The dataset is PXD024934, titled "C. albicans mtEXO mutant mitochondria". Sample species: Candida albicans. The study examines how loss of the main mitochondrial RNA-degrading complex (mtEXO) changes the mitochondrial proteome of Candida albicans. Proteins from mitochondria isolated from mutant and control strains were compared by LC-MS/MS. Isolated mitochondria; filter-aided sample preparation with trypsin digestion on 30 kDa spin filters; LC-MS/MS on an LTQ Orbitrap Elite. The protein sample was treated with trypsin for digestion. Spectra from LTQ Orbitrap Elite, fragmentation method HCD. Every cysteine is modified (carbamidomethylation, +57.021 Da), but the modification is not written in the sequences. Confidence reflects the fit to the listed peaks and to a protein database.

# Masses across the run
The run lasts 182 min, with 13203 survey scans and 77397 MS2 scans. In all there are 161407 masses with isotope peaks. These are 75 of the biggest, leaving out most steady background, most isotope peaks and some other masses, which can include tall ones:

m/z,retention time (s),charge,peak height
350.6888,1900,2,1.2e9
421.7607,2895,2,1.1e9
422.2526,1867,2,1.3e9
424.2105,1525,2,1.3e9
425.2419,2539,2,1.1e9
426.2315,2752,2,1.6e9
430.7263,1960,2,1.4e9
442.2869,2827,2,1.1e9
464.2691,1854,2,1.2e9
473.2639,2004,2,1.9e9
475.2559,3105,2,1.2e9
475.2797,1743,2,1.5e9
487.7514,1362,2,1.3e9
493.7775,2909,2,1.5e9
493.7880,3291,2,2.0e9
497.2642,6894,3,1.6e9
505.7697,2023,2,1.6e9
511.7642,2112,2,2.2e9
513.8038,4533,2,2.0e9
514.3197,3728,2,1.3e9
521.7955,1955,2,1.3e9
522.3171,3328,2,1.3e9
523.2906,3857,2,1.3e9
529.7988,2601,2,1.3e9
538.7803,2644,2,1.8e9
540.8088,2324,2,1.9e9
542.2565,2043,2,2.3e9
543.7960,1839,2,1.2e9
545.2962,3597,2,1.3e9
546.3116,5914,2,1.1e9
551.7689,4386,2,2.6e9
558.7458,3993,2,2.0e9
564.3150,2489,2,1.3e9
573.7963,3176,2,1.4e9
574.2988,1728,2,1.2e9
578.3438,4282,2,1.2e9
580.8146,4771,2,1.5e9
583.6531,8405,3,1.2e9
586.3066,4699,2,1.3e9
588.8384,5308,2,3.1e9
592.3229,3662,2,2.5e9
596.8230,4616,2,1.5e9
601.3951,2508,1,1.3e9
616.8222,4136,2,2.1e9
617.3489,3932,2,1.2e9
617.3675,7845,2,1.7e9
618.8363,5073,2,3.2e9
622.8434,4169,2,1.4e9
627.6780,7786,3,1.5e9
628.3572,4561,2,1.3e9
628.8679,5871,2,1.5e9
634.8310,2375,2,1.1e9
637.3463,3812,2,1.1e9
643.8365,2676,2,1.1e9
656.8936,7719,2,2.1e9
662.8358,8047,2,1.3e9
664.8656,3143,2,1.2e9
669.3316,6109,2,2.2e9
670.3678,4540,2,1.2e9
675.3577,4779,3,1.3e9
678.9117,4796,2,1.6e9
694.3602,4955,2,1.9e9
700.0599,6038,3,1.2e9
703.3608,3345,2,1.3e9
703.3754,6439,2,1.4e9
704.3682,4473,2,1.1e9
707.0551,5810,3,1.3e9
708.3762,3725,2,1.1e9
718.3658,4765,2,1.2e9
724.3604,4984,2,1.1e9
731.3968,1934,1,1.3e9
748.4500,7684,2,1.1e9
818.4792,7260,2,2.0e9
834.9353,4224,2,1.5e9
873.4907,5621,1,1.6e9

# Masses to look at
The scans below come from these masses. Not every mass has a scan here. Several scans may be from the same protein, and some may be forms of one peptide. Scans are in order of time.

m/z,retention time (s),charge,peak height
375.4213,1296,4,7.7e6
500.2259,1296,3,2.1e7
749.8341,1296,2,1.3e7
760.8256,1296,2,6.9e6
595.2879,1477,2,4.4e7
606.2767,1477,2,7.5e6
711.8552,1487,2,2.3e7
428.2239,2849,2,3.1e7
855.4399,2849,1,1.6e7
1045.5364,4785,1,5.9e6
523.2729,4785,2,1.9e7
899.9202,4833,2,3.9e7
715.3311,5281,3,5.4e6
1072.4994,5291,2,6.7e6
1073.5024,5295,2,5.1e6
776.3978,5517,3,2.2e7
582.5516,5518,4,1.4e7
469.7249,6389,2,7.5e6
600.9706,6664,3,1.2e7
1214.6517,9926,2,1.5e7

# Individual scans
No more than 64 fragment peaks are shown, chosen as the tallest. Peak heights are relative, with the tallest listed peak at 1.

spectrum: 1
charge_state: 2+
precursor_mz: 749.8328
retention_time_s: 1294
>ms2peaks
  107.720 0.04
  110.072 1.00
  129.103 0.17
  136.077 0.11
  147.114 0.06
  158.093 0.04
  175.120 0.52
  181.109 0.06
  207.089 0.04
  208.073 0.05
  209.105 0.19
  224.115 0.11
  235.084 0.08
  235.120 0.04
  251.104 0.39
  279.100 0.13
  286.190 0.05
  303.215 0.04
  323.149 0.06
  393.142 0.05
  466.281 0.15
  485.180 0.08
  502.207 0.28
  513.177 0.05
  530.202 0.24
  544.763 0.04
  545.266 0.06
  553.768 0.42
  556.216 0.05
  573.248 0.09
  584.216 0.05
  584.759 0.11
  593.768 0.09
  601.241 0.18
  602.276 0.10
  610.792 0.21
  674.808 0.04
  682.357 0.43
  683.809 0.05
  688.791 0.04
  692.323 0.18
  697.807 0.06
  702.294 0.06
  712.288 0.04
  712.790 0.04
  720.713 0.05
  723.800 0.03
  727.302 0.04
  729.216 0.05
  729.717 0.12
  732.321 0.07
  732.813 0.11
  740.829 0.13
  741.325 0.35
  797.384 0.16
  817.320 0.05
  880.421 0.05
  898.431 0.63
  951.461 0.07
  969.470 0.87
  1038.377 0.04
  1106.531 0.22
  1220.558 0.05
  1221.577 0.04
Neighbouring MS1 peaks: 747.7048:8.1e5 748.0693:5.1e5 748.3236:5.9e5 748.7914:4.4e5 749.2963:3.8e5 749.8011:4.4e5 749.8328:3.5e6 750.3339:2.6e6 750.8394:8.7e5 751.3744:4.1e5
Proposed sequence: DYNHATDSEYKR (0.99)
Source protein: Smr domain-containing protein (CAALFM_C206920CA, Q59Z54)
Matched peaks: 110.072 [H immonium]; 136.077 [Y immonium]; 158.093 [y1-NH3+]; 175.120 [y1+]; 181.109 [internal HA-CO]; 209.105 [internal HA]; 251.104 [a2+]; 279.100 [b2+]; 286.190 [y2-NH3+]; 303.215 [y2+]; 323.149 [internal NHA]; 393.142 [b3+]; 466.281 [y3+]; 502.207 [a4+]; 513.177 [b4-NH3+]; 530.202 [b4+]; 544.763 [y9-H2O++]; 553.768 [y9++]; 573.248 [a5+]; 584.216 [b5-NH3+]; 601.241 [b5+]; 602.276 [y10-NH3++]; 610.792 [y10++]; 682.357 [y5+]; 683.809 [y11-NH3++]; 692.323 [y11++]; 702.294 [b6+]; 740.829 [precursor-H2O++]; 741.325 [precursor-NH3++]; 797.384 [y6+]; 817.320 [b7+]; 880.421 [y7-H2O+]; 898.431 [y7+]; 951.461 [y8-H2O+]; 969.470 [y8+]; 1106.531 [y9+]

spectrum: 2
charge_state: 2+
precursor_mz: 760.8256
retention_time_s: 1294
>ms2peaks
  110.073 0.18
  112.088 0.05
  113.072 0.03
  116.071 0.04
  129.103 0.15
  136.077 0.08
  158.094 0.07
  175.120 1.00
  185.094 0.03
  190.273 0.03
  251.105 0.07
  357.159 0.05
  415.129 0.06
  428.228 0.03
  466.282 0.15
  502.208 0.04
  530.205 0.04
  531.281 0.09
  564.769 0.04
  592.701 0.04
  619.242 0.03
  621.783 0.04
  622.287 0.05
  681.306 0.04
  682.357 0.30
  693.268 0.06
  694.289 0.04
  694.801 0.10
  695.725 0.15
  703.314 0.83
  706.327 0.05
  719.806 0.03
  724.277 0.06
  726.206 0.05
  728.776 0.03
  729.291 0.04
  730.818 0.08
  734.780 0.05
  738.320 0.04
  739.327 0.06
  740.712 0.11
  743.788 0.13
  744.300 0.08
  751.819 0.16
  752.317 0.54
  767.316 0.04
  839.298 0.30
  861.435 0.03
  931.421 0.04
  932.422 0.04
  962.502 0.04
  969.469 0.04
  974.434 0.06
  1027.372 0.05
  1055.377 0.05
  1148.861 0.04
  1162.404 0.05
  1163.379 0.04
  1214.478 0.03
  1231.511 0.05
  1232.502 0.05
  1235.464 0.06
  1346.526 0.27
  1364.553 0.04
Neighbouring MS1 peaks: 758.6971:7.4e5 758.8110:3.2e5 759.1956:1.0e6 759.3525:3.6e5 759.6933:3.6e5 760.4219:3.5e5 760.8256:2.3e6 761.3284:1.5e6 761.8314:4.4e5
Proposed sequence: no peptide assigned

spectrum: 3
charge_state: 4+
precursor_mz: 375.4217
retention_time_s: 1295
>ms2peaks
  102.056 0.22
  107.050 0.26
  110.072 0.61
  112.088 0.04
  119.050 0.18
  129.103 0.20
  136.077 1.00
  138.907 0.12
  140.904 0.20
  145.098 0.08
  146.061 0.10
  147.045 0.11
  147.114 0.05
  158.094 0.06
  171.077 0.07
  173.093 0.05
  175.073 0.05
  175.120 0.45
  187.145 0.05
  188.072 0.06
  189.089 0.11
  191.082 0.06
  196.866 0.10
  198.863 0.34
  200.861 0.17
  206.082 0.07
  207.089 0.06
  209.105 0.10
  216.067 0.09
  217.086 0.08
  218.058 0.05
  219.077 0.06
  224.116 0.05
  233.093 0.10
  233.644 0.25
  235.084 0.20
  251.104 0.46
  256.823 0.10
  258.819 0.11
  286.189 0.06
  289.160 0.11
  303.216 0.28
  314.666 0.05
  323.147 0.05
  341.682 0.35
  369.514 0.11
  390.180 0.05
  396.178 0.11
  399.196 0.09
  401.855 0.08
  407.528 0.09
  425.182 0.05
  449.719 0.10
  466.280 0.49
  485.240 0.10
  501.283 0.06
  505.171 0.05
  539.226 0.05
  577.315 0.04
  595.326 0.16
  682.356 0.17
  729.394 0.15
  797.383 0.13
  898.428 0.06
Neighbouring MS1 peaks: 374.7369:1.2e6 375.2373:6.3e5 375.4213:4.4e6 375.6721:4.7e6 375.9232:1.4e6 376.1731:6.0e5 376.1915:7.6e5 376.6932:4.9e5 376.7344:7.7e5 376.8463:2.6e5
The same neutral mass as scan 1, in a different charge state and at about the same time. Shared peaks include that scan's y1+, y2+, y3+, y5+, y6+ and y7+.
Proposed sequence: DYNHATDSEYKR (0.99)
Source protein: Smr domain-containing protein (CAALFM_C206920CA, Q59Z54)
Matched peaks: 102.056 [E immonium]; 110.072 [H immonium]; 112.088 [R-NH3 immonium]; 136.077 [Y immonium]; 145.098 [internal AT-CO]; 158.094 [y1-NH3+]; 173.093 [internal AT]; 175.120 [y1+]; 209.105 [internal HA]; 233.644 [y3++]; 251.104 [a2+]; 286.189 [y2-NH3+]; 289.160 [y4-H2O++]; 303.216 [y2+]; 323.147 [internal NHA]; 341.682 [y5++]; 369.514 [y9+++]; 399.196 [y6++]; 407.528 [y10+++]; 425.182 [internal HATD]; 449.719 [y7++]; 466.280 [y3+]; 485.240 [y8++]; 577.315 [y4-H2O+]; 595.326 [y4+]; 682.356 [y5+]; 797.383 [y6+]; 898.428 [y7+]

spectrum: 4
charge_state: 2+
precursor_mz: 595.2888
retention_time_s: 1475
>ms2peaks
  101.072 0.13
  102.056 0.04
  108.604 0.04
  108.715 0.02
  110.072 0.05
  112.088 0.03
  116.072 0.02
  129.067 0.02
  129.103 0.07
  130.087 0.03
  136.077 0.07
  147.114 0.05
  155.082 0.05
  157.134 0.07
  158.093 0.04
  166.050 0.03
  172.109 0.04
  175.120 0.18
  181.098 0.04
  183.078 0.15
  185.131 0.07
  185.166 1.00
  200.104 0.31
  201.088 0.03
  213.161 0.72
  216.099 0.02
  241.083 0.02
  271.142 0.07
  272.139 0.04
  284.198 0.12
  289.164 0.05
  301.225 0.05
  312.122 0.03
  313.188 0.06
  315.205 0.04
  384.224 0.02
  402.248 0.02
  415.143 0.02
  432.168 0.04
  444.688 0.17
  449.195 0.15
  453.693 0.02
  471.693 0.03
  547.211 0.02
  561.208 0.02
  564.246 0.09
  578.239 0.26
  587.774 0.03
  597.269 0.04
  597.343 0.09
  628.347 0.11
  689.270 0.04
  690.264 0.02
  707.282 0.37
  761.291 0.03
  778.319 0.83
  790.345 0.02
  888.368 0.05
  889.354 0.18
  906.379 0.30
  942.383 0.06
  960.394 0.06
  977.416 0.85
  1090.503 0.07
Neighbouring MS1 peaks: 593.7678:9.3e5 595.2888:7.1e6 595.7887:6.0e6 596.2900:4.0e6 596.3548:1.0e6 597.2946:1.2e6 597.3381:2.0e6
Proposed sequence: VLAQAEECNR (0.99)
Source protein: Smr domain-containing protein (CAALFM_C206920CA, Q59Z54)
Matched peaks: 101.072 [Q immonium]; 102.056 [E immonium]; 112.088 [R-NH3 immonium]; 157.134 [internal LA-CO]; 158.093 [y1-NH3+]; 172.109 [internal AQ-CO]; 175.120 [y1+]; 183.078 [internal AE-H2O]; 185.131 [internal LA]; 185.166 [a2+]; 200.104 [internal AQ]; 201.088 [internal AE]; 213.161 [b2+]; 271.142 [internal AQA]; 272.139 [y2-NH3+]; 284.198 [b3+]; 289.164 [y2+]; 313.188 [internal LAQ]; 384.224 [internal LAQA]; 432.168 [y3-NH3+]; 444.688 [y7-H2O++]; 449.195 [y3+]; 453.693 [y7++]; 561.208 [y4-NH3+]; 578.239 [y4+]; 689.270 [y5-H2O+]; 707.282 [y5+]; 761.291 [y6-NH3+]; 778.319 [y6+]; 888.368 [y7-H2O+]; 889.354 [y7-NH3+]; 906.379 [y7+]; 960.394 [y8-NH3+]; 977.416 [y8+]; 1090.503 [y9+]

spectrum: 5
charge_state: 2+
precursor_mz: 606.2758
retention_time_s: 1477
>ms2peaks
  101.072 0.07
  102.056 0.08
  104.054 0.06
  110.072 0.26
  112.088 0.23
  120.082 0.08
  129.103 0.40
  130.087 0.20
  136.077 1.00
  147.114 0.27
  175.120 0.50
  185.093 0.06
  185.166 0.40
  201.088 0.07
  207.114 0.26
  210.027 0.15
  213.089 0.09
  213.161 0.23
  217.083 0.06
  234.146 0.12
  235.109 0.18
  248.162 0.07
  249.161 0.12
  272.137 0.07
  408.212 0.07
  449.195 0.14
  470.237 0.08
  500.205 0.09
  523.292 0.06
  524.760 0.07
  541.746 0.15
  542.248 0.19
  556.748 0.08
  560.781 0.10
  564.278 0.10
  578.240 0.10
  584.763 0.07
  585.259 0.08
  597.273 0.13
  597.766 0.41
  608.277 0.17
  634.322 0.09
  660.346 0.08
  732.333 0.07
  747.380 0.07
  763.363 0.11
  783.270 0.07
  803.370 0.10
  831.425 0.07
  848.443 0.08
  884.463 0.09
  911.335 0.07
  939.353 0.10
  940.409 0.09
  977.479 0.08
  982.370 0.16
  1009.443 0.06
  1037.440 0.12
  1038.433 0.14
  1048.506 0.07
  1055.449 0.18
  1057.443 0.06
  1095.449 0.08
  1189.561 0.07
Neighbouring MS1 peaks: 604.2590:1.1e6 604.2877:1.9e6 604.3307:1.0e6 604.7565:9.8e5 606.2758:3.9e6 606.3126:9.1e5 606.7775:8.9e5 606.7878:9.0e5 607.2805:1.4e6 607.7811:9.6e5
Against scan 4, this peptide measures about 21.97 Da heavier. The peaks in common include that scan's b2+, y1+, y3+ and y4+.
Proposed sequence: VLAQAEECNR + a sodium ion in place of a proton (+21.982 Da) (site open) (0.90)
Source protein: Smr domain-containing protein (CAALFM_C206920CA, Q59Z54)
Matched peaks: 101.072 [Q immonium]; 102.056 [E immonium]; 112.088 [R-NH3 immonium]; 175.120 [y1+]; 185.166 [a2+]; 213.161 [b2+]; 272.137 [y2-NH3+]; 449.195 [y3+]; 500.205 [y8++]; 556.748 [y9++]; 578.240 [y4+]; 597.273 [precursor-H2O++]; 597.766 [precursor-NH3++]; 634.322 [b6+]; 763.363 [b7+]; 783.270 [y6-NH3+]; 911.335 [y7-NH3+]; 982.370 [y8-NH3+]; 1009.443 [a9+]; 1037.440 [b9+]; 1095.449 [y9-NH3+]

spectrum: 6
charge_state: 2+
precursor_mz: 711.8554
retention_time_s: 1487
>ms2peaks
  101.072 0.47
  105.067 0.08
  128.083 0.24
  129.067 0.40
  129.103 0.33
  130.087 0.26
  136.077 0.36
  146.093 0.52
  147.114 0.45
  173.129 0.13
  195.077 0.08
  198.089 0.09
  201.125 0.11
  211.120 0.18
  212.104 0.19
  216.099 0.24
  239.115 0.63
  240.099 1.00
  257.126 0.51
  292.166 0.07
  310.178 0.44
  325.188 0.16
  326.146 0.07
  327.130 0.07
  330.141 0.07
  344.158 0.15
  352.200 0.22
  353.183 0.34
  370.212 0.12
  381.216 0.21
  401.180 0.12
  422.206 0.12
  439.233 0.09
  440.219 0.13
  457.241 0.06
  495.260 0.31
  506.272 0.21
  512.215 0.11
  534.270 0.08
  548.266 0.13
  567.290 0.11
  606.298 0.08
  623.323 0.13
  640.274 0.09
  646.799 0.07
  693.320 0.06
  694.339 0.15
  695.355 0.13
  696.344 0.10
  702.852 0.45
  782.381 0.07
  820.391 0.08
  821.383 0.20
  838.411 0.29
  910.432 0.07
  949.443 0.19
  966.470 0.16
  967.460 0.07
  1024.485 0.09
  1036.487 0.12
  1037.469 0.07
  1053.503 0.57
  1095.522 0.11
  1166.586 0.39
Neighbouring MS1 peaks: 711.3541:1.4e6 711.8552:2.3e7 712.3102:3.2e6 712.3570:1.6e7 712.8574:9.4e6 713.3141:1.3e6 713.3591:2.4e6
Proposed sequence: QQLSQQSQNAYK (0.99)
Source protein: Smr domain-containing protein (CAALFM_C206920CA, Q59Z54)
Matched peaks: 101.072 [a1+]; 129.103 [y1-H2O+]; 130.087 [y1-NH3+]; 136.077 [Y immonium]; 147.114 [y1+]; 173.129 [internal LS-CO]; 198.089 [internal SQ-H2O]; 201.125 [internal LS]; 216.099 [internal SQ]; 239.115 [b2-H2O+]; 240.099 [b2-NH3+]; 257.126 [b2+]; 292.166 [y2-H2O+]; 310.178 [y2+]; 326.146 [internal SQQ-H2O]; 330.141 [internal SQN]; 344.158 [internal SQQ]; 352.200 [b3-H2O+]; 353.183 [b3-NH3+]; 370.212 [b3+]; 381.216 [y3+]; 401.180 [internal SQNA]; 439.233 [b4-H2O+]; 440.219 [b4-NH3+]; 457.241 [b4+]; 495.260 [y4+]; 567.290 [b5-H2O+]; 606.298 [y5-NH3+]; 623.323 [y5+]; 693.320 [y6-NH3+]; 695.355 [b6-H2O+]; 702.852 [precursor-H2O++]; 782.381 [b7-H2O+]; 821.383 [y7-NH3+]; 838.411 [y7+]; 949.443 [y8-NH3+]; 966.470 [y8+]; 1024.485 [b9-H2O+]; 1053.503 [y9+]; 1095.522 [b10-H2O+]; 1166.586 [y10+]

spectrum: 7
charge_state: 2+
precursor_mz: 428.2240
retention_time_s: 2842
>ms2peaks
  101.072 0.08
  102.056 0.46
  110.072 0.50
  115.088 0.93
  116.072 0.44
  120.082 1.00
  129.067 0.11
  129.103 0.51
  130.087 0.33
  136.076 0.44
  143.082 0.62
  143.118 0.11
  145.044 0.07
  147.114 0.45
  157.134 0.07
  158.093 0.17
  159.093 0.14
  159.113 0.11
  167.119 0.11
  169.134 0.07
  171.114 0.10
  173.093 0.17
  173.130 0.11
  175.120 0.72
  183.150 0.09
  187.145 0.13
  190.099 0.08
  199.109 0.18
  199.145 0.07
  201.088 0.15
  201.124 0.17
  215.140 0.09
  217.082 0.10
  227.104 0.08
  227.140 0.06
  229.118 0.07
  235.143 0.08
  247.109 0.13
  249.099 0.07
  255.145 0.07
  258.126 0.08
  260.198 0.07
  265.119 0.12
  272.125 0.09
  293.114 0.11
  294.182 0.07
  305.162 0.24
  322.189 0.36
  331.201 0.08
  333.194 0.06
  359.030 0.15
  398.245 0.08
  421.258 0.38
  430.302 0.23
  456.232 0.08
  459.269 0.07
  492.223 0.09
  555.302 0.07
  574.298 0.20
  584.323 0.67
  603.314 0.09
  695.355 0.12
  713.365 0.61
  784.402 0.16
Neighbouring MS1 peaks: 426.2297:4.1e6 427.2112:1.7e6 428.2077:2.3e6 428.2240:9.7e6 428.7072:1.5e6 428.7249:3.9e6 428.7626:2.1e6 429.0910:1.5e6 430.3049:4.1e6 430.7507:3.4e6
Proposed sequence: AAEYVFR (0.99)
Source protein: Smr domain-containing protein (CAALFM_C206920CA, Q59Z54)
Matched peaks: 102.056 [E immonium]; 115.088 [a2+]; 120.082 [F immonium]; 136.076 [Y immonium]; 143.082 [b2+]; 158.093 [y1-NH3+]; 173.093 [internal AE-CO]; 175.120 [y1+]; 201.088 [internal AE]; 265.119 [internal EY-CO]; 272.125 [b3+]; 293.114 [internal EY]; 305.162 [y2-NH3+]; 322.189 [y2+]; 421.258 [y3+]; 584.323 [y4+]; 695.355 [y5-H2O+]; 713.365 [y5+]; 784.402 [y6+]

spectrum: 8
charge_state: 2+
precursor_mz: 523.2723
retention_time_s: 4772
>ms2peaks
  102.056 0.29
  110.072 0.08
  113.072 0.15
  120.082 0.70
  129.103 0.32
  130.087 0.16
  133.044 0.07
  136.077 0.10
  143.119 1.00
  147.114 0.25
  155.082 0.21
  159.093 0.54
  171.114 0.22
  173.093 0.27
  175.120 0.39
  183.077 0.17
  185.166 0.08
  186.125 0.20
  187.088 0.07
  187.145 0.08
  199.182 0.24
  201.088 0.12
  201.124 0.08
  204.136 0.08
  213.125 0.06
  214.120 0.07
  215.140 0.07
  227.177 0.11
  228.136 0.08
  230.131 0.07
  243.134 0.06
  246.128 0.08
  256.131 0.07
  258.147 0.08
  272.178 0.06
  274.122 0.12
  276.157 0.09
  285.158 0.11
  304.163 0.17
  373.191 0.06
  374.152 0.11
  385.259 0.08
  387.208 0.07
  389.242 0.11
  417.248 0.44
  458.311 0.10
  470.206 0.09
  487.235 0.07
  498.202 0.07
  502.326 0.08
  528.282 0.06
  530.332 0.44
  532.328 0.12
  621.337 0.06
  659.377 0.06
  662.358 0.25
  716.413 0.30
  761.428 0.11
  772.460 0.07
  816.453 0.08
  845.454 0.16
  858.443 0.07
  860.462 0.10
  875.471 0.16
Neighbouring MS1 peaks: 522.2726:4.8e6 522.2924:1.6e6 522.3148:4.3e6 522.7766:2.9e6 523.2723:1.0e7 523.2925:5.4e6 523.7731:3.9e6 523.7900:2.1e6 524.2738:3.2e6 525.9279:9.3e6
Proposed sequence: EAEWILER (0.99)
Source protein: Smr domain-containing protein (CAALFM_C206920CA, Q59Z54)
Matched peaks: 102.056 [a1+]; 159.093 [W immonium]; 173.093 [a2+]; 175.120 [y1+]; 183.077 [b2-H2O+]; 201.088 [b2+]; 304.163 [y2+]; 417.248 [y3+]; 498.202 [b4-H2O+]; 530.332 [y4+]; 716.413 [y5+]; 845.454 [y6+]
Probably co-isolated: GLNVCLLEK [z=2] - 147.114 [y1+]; 171.114 [b2+]; 276.157 [y2+]; 285.158 [b3+]; 389.242 [y3+]; 502.326 [y4+]; 662.358 [y5+]; 761.428 [y6+]; 875.471 [y7+]

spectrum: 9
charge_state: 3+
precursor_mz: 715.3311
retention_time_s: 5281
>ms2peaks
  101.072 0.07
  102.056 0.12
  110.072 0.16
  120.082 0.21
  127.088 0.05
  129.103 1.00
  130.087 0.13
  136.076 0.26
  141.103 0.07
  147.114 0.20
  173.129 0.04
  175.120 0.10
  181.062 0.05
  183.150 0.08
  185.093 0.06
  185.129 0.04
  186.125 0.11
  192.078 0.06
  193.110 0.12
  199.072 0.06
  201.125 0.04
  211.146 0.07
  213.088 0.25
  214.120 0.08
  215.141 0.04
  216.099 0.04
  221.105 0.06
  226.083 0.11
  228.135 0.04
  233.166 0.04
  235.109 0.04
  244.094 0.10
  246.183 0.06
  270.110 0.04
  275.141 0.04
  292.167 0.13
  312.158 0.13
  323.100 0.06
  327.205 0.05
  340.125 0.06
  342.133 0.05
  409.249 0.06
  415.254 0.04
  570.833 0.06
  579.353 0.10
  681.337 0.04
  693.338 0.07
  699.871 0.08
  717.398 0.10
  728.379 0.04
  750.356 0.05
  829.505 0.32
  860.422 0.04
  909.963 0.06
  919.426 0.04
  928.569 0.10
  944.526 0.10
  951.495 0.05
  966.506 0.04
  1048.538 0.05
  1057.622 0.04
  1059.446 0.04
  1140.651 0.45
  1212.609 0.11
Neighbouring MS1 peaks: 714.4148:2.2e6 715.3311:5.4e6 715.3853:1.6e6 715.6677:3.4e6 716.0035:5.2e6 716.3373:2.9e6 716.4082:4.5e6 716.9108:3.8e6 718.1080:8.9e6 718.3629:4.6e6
Proposed sequence: ENNEDSGPDEIDLHGLYVK (0.90)
Source protein: Smr domain-containing protein (CAALFM_C206920CA, Q59Z54)
Matched peaks: 102.056 [a1+]; 110.072 [H immonium]; 129.103 [y1-H2O+]; 130.087 [y1-NH3+]; 136.076 [Y immonium]; 147.114 [y1+]; 216.099 [a2+]; 226.083 [b2-H2O+]; 244.094 [b2+]; 246.183 [y2+]; 270.110 [internal GPD]; 340.125 [b3-H2O+]; 342.133 [internal PDE]; 409.249 [y3+]; 415.254 [y7++]; 579.353 [y5+]; 699.871 [y12++]; 728.379 [y13++]; 829.505 [y7+]; 944.526 [y8+]; 1057.622 [y9+]

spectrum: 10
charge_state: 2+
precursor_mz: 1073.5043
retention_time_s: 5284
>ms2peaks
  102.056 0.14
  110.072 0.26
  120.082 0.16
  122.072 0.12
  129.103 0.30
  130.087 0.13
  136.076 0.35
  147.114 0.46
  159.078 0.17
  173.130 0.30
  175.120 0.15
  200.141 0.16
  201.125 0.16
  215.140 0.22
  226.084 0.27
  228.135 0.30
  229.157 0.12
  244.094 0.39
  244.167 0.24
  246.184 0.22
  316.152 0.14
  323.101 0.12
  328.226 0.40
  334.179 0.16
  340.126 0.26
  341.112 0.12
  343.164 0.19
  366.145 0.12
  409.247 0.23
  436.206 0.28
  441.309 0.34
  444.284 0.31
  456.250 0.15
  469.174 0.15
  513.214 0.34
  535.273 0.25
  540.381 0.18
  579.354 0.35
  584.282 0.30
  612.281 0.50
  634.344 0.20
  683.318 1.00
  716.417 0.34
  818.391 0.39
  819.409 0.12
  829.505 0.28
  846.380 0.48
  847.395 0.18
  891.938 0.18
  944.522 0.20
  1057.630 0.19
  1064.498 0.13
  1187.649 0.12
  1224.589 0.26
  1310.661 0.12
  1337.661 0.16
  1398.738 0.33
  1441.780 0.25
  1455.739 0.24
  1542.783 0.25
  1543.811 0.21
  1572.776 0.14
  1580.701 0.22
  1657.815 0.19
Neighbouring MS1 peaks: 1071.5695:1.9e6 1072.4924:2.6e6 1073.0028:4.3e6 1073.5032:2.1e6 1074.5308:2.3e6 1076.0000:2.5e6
Proposed sequence: ENNEDSGPDEIDLHGLYVK as its M+2 isotope (0.99)
Source protein: Smr domain-containing protein (CAALFM_C206920CA, Q59Z54)
Matched peaks: 102.056 [a1+]; 110.072 [H immonium]; 129.103 [y1-H2O+]; 130.087 [y1-NH3+]; 136.076 [Y immonium]; 147.114 [y1+]; 226.084 [b2-H2O+]; 229.157 [y2-NH3+]; 244.094 [b2+]; 246.184 [y2+]; 334.179 [internal GLY]; 340.126 [b3-H2O+]; 341.112 [b3-NH3+]; 409.247 [y3+]; 469.174 [b4-H2O+]; 579.354 [y5+]; 716.417 [y6+]; 829.505 [y7+]; 944.522 [y8+]; 1057.630 [y9+]; 1398.738 [y12+]; 1455.739 [y13+]; 1542.783 [y14+]; 1657.815 [y15+]

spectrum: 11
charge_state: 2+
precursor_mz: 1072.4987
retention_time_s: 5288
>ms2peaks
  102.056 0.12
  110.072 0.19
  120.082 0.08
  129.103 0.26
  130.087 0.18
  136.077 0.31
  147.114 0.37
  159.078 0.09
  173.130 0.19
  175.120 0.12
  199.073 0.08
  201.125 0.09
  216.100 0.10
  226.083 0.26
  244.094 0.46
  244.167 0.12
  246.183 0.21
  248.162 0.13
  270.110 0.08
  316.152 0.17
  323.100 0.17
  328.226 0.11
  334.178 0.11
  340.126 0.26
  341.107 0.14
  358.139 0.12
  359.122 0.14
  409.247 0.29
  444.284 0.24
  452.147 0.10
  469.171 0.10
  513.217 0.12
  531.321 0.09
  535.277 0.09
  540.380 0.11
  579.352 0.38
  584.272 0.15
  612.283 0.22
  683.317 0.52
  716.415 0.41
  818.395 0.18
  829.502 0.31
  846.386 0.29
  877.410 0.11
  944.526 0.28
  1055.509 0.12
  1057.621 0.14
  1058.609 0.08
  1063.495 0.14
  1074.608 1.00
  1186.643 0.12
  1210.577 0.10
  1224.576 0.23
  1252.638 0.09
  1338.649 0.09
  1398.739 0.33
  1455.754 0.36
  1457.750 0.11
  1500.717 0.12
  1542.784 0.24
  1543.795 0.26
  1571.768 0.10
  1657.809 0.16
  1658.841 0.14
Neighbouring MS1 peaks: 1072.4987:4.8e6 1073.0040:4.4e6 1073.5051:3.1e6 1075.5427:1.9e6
Same neutral mass as scan 9, at another charge and at about the same time. The peaks in common include scan 9's b2+, y1+, y2+, y3+, y5+, y7+, y8+ and y9+.
Proposed sequence: ENNEDSGPDEIDLHGLYVK (0.99)
Source protein: Smr domain-containing protein (CAALFM_C206920CA, Q59Z54)
Matched peaks: 102.056 [a1+]; 110.072 [H immonium]; 129.103 [y1-H2O+]; 130.087 [y1-NH3+]; 136.077 [Y immonium]; 147.114 [y1+]; 216.100 [a2+]; 226.083 [b2-H2O+]; 244.094 [b2+]; 246.183 [y2+]; 270.110 [internal GPD]; 334.178 [internal GLY]; 340.126 [b3-H2O+]; 341.107 [b3-NH3+]; 358.139 [b3+]; 359.122 [internal NED]; 409.247 [y3+]; 469.171 [b4-H2O+]; 579.352 [y5+]; 716.415 [y6+]; 829.502 [y7+]; 944.526 [y8+]; 1057.621 [y9+]; 1063.495 [precursor-H2O++]; 1186.643 [y10+]; 1398.739 [y12+]; 1455.754 [y13+]; 1542.784 [y14+]; 1543.795 [y14+ iso1]; 1657.809 [y15+]

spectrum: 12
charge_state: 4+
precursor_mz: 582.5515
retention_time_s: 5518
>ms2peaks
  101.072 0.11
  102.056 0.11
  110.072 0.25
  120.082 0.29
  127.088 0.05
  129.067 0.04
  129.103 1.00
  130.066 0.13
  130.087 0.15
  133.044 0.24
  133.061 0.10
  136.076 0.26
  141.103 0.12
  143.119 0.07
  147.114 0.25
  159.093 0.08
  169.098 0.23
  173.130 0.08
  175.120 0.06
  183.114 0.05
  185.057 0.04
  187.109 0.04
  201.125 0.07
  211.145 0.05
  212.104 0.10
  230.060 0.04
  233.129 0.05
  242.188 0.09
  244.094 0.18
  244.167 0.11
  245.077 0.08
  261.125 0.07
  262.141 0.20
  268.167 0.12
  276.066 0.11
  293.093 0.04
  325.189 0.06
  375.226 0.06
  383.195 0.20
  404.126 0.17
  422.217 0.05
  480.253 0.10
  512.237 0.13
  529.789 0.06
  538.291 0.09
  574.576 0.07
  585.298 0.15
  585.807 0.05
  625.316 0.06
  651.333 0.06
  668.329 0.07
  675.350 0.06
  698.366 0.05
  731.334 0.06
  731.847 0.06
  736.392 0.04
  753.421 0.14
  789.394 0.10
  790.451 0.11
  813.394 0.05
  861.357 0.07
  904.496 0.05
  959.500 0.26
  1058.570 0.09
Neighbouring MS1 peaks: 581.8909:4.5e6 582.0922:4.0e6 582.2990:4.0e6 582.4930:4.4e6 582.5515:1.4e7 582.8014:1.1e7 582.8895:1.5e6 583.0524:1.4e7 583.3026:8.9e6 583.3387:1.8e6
Proposed sequence: IKPAVDELCDQVGLNHYIDK (0.99)
Source protein: Smr domain-containing protein (CAALFM_C206920CA, Q59Z54)
Matched peaks: 101.072 [Q immonium]; 102.056 [E immonium]; 110.072 [H immonium]; 129.103 [y1-H2O+]; 130.087 [y1-NH3+]; 133.044 [C(cam) immonium]; 136.076 [Y immonium]; 147.114 [y1+]; 242.188 [b2+]; 262.141 [y2+]; 268.167 [internal PAV]; 375.226 [y3+]; 383.195 [internal PAVD]; 404.126 [internal CDQ]; 422.217 [internal GLNH]; 480.253 [y8++]; 512.237 [internal PAVDE]; 529.789 [y9++]; 538.291 [y4+]; 651.333 [y11++]; 675.350 [y5+]; 736.392 [b7-NH3+]; 753.421 [b7+]; 789.394 [y6+]; 959.500 [y8+]; 1058.570 [y9+]

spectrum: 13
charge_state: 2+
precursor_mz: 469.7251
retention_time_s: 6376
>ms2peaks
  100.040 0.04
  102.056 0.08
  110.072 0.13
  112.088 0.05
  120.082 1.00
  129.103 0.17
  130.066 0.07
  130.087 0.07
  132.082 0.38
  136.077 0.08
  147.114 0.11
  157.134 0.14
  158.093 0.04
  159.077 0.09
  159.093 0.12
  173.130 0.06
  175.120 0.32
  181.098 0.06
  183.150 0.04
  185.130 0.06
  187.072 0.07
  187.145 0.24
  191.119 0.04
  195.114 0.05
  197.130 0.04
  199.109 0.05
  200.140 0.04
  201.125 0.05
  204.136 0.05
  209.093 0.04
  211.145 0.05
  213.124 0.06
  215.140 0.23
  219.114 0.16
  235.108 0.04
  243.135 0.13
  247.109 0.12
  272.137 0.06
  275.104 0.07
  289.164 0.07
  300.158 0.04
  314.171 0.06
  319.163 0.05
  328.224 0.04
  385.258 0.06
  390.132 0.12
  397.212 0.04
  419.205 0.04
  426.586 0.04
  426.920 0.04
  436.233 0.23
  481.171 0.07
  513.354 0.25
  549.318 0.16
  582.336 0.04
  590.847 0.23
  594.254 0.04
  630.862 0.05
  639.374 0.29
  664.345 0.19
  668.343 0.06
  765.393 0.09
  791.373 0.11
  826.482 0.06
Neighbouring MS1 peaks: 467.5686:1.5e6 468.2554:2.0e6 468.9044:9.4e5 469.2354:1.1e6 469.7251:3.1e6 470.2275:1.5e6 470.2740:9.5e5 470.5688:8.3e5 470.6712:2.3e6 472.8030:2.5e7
Proposed sequence: (ac)-MTEVFNR (0.99)
Source protein: Smr domain-containing protein (CAALFM_C206920CA, Q59Z54)
Matched peaks: 102.056 [E immonium]; 112.088 [R-NH3 immonium]; 120.082 [F immonium]; 158.093 [y1-NH3+]; 175.120 [y1+]; 247.109 [a2+]; 272.137 [y2-NH3+]; 289.164 [y2+]; 419.205 [y3-NH3+]; 436.233 [y3+]; 664.345 [y5+]; 765.393 [y6+]

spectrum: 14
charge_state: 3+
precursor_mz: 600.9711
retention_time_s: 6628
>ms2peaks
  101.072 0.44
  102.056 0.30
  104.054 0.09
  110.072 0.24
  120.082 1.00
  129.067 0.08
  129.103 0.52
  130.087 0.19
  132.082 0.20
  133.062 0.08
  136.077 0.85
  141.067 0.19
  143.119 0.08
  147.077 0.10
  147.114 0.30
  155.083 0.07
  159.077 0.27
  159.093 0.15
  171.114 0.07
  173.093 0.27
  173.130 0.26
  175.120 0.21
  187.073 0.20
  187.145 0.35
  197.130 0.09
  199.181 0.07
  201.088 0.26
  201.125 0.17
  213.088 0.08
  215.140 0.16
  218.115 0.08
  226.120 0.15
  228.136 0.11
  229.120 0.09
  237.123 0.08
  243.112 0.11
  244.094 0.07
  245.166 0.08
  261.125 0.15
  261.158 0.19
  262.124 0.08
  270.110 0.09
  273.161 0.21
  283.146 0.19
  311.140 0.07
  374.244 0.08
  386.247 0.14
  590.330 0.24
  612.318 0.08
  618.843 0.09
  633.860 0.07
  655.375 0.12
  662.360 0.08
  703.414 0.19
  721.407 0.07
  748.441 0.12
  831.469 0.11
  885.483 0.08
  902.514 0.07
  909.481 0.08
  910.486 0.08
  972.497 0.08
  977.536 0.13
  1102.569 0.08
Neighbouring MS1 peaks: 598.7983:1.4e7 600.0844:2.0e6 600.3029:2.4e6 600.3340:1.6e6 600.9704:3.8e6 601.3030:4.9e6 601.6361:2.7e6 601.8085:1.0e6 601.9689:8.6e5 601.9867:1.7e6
Proposed sequence: not identified

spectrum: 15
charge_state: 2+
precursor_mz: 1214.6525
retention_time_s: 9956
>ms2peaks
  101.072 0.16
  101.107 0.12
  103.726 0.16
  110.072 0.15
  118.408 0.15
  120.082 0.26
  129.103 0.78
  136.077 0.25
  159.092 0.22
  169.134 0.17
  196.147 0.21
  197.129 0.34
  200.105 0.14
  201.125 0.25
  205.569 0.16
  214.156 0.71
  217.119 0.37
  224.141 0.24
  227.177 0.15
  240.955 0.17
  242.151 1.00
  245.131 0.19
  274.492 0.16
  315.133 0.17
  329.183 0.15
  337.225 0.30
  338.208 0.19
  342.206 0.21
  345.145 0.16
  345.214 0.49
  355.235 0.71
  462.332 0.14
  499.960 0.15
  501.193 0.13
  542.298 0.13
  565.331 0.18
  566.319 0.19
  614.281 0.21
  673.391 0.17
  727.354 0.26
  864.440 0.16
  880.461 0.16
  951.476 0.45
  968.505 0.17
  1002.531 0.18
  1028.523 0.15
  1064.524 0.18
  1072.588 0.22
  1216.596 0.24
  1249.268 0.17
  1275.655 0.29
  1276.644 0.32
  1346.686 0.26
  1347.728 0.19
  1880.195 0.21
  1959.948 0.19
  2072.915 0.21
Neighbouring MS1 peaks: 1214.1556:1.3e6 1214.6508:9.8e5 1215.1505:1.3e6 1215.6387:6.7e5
Proposed sequence: unknown

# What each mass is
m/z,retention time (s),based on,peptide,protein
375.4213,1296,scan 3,DYNHATDSEYKR,Smr domain-containing protein (Q59Z54)
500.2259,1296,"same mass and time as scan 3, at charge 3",DYNHATDSEYKR,Smr domain-containing protein (Q59Z54)
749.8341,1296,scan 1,DYNHATDSEYKR,Smr domain-containing protein (Q59Z54)
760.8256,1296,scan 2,unknown,-
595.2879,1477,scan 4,VLAQAEECNR,Smr domain-containing protein (Q59Z54)
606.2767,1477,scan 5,"VLAQAEECNR plus a sodium ion in place of a proton (+21.982 Da), site not determined",Smr domain-containing protein (Q59Z54)
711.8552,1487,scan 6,QQLSQQSQNAYK,Smr domain-containing protein (Q59Z54)
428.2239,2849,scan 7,AAEYVFR,Smr domain-containing protein (Q59Z54)
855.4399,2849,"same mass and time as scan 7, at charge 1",AAEYVFR,Smr domain-containing protein (Q59Z54)
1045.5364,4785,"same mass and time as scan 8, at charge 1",EAEWILER,Smr domain-containing protein (Q59Z54)
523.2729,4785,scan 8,EAEWILER,Smr domain-containing protein (Q59Z54)
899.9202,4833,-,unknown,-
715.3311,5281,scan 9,ENNEDSGPDEIDLHGLYVK,Smr domain-containing protein (Q59Z54)
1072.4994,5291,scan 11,ENNEDSGPDEIDLHGLYVK,Smr domain-containing protein (Q59Z54)
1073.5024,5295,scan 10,ENNEDSGPDEIDLHGLYVK as its M+2 isotope,Smr domain-containing protein (Q59Z54)
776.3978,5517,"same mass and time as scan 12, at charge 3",IKPAVDELCDQVGLNHYIDK,Smr domain-containing protein (Q59Z54)
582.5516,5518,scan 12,IKPAVDELCDQVGLNHYIDK,Smr domain-containing protein (Q59Z54)
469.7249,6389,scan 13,(ac)-MTEVFNR,Smr domain-containing protein (Q59Z54)
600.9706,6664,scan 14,unknown,-
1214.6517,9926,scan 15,unknown,-

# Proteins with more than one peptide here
- Scans 1, 3, 4, 5, 6, 7, 8, 9, 10, 11, 12 and 13: 8 peptides of Smr domain-containing protein (CAALFM_C206920CA, Q59Z54). These scans cover residues 1-7, 19-30, 43-54, 71-80, 82-115 and 145-164 of its 256 residues.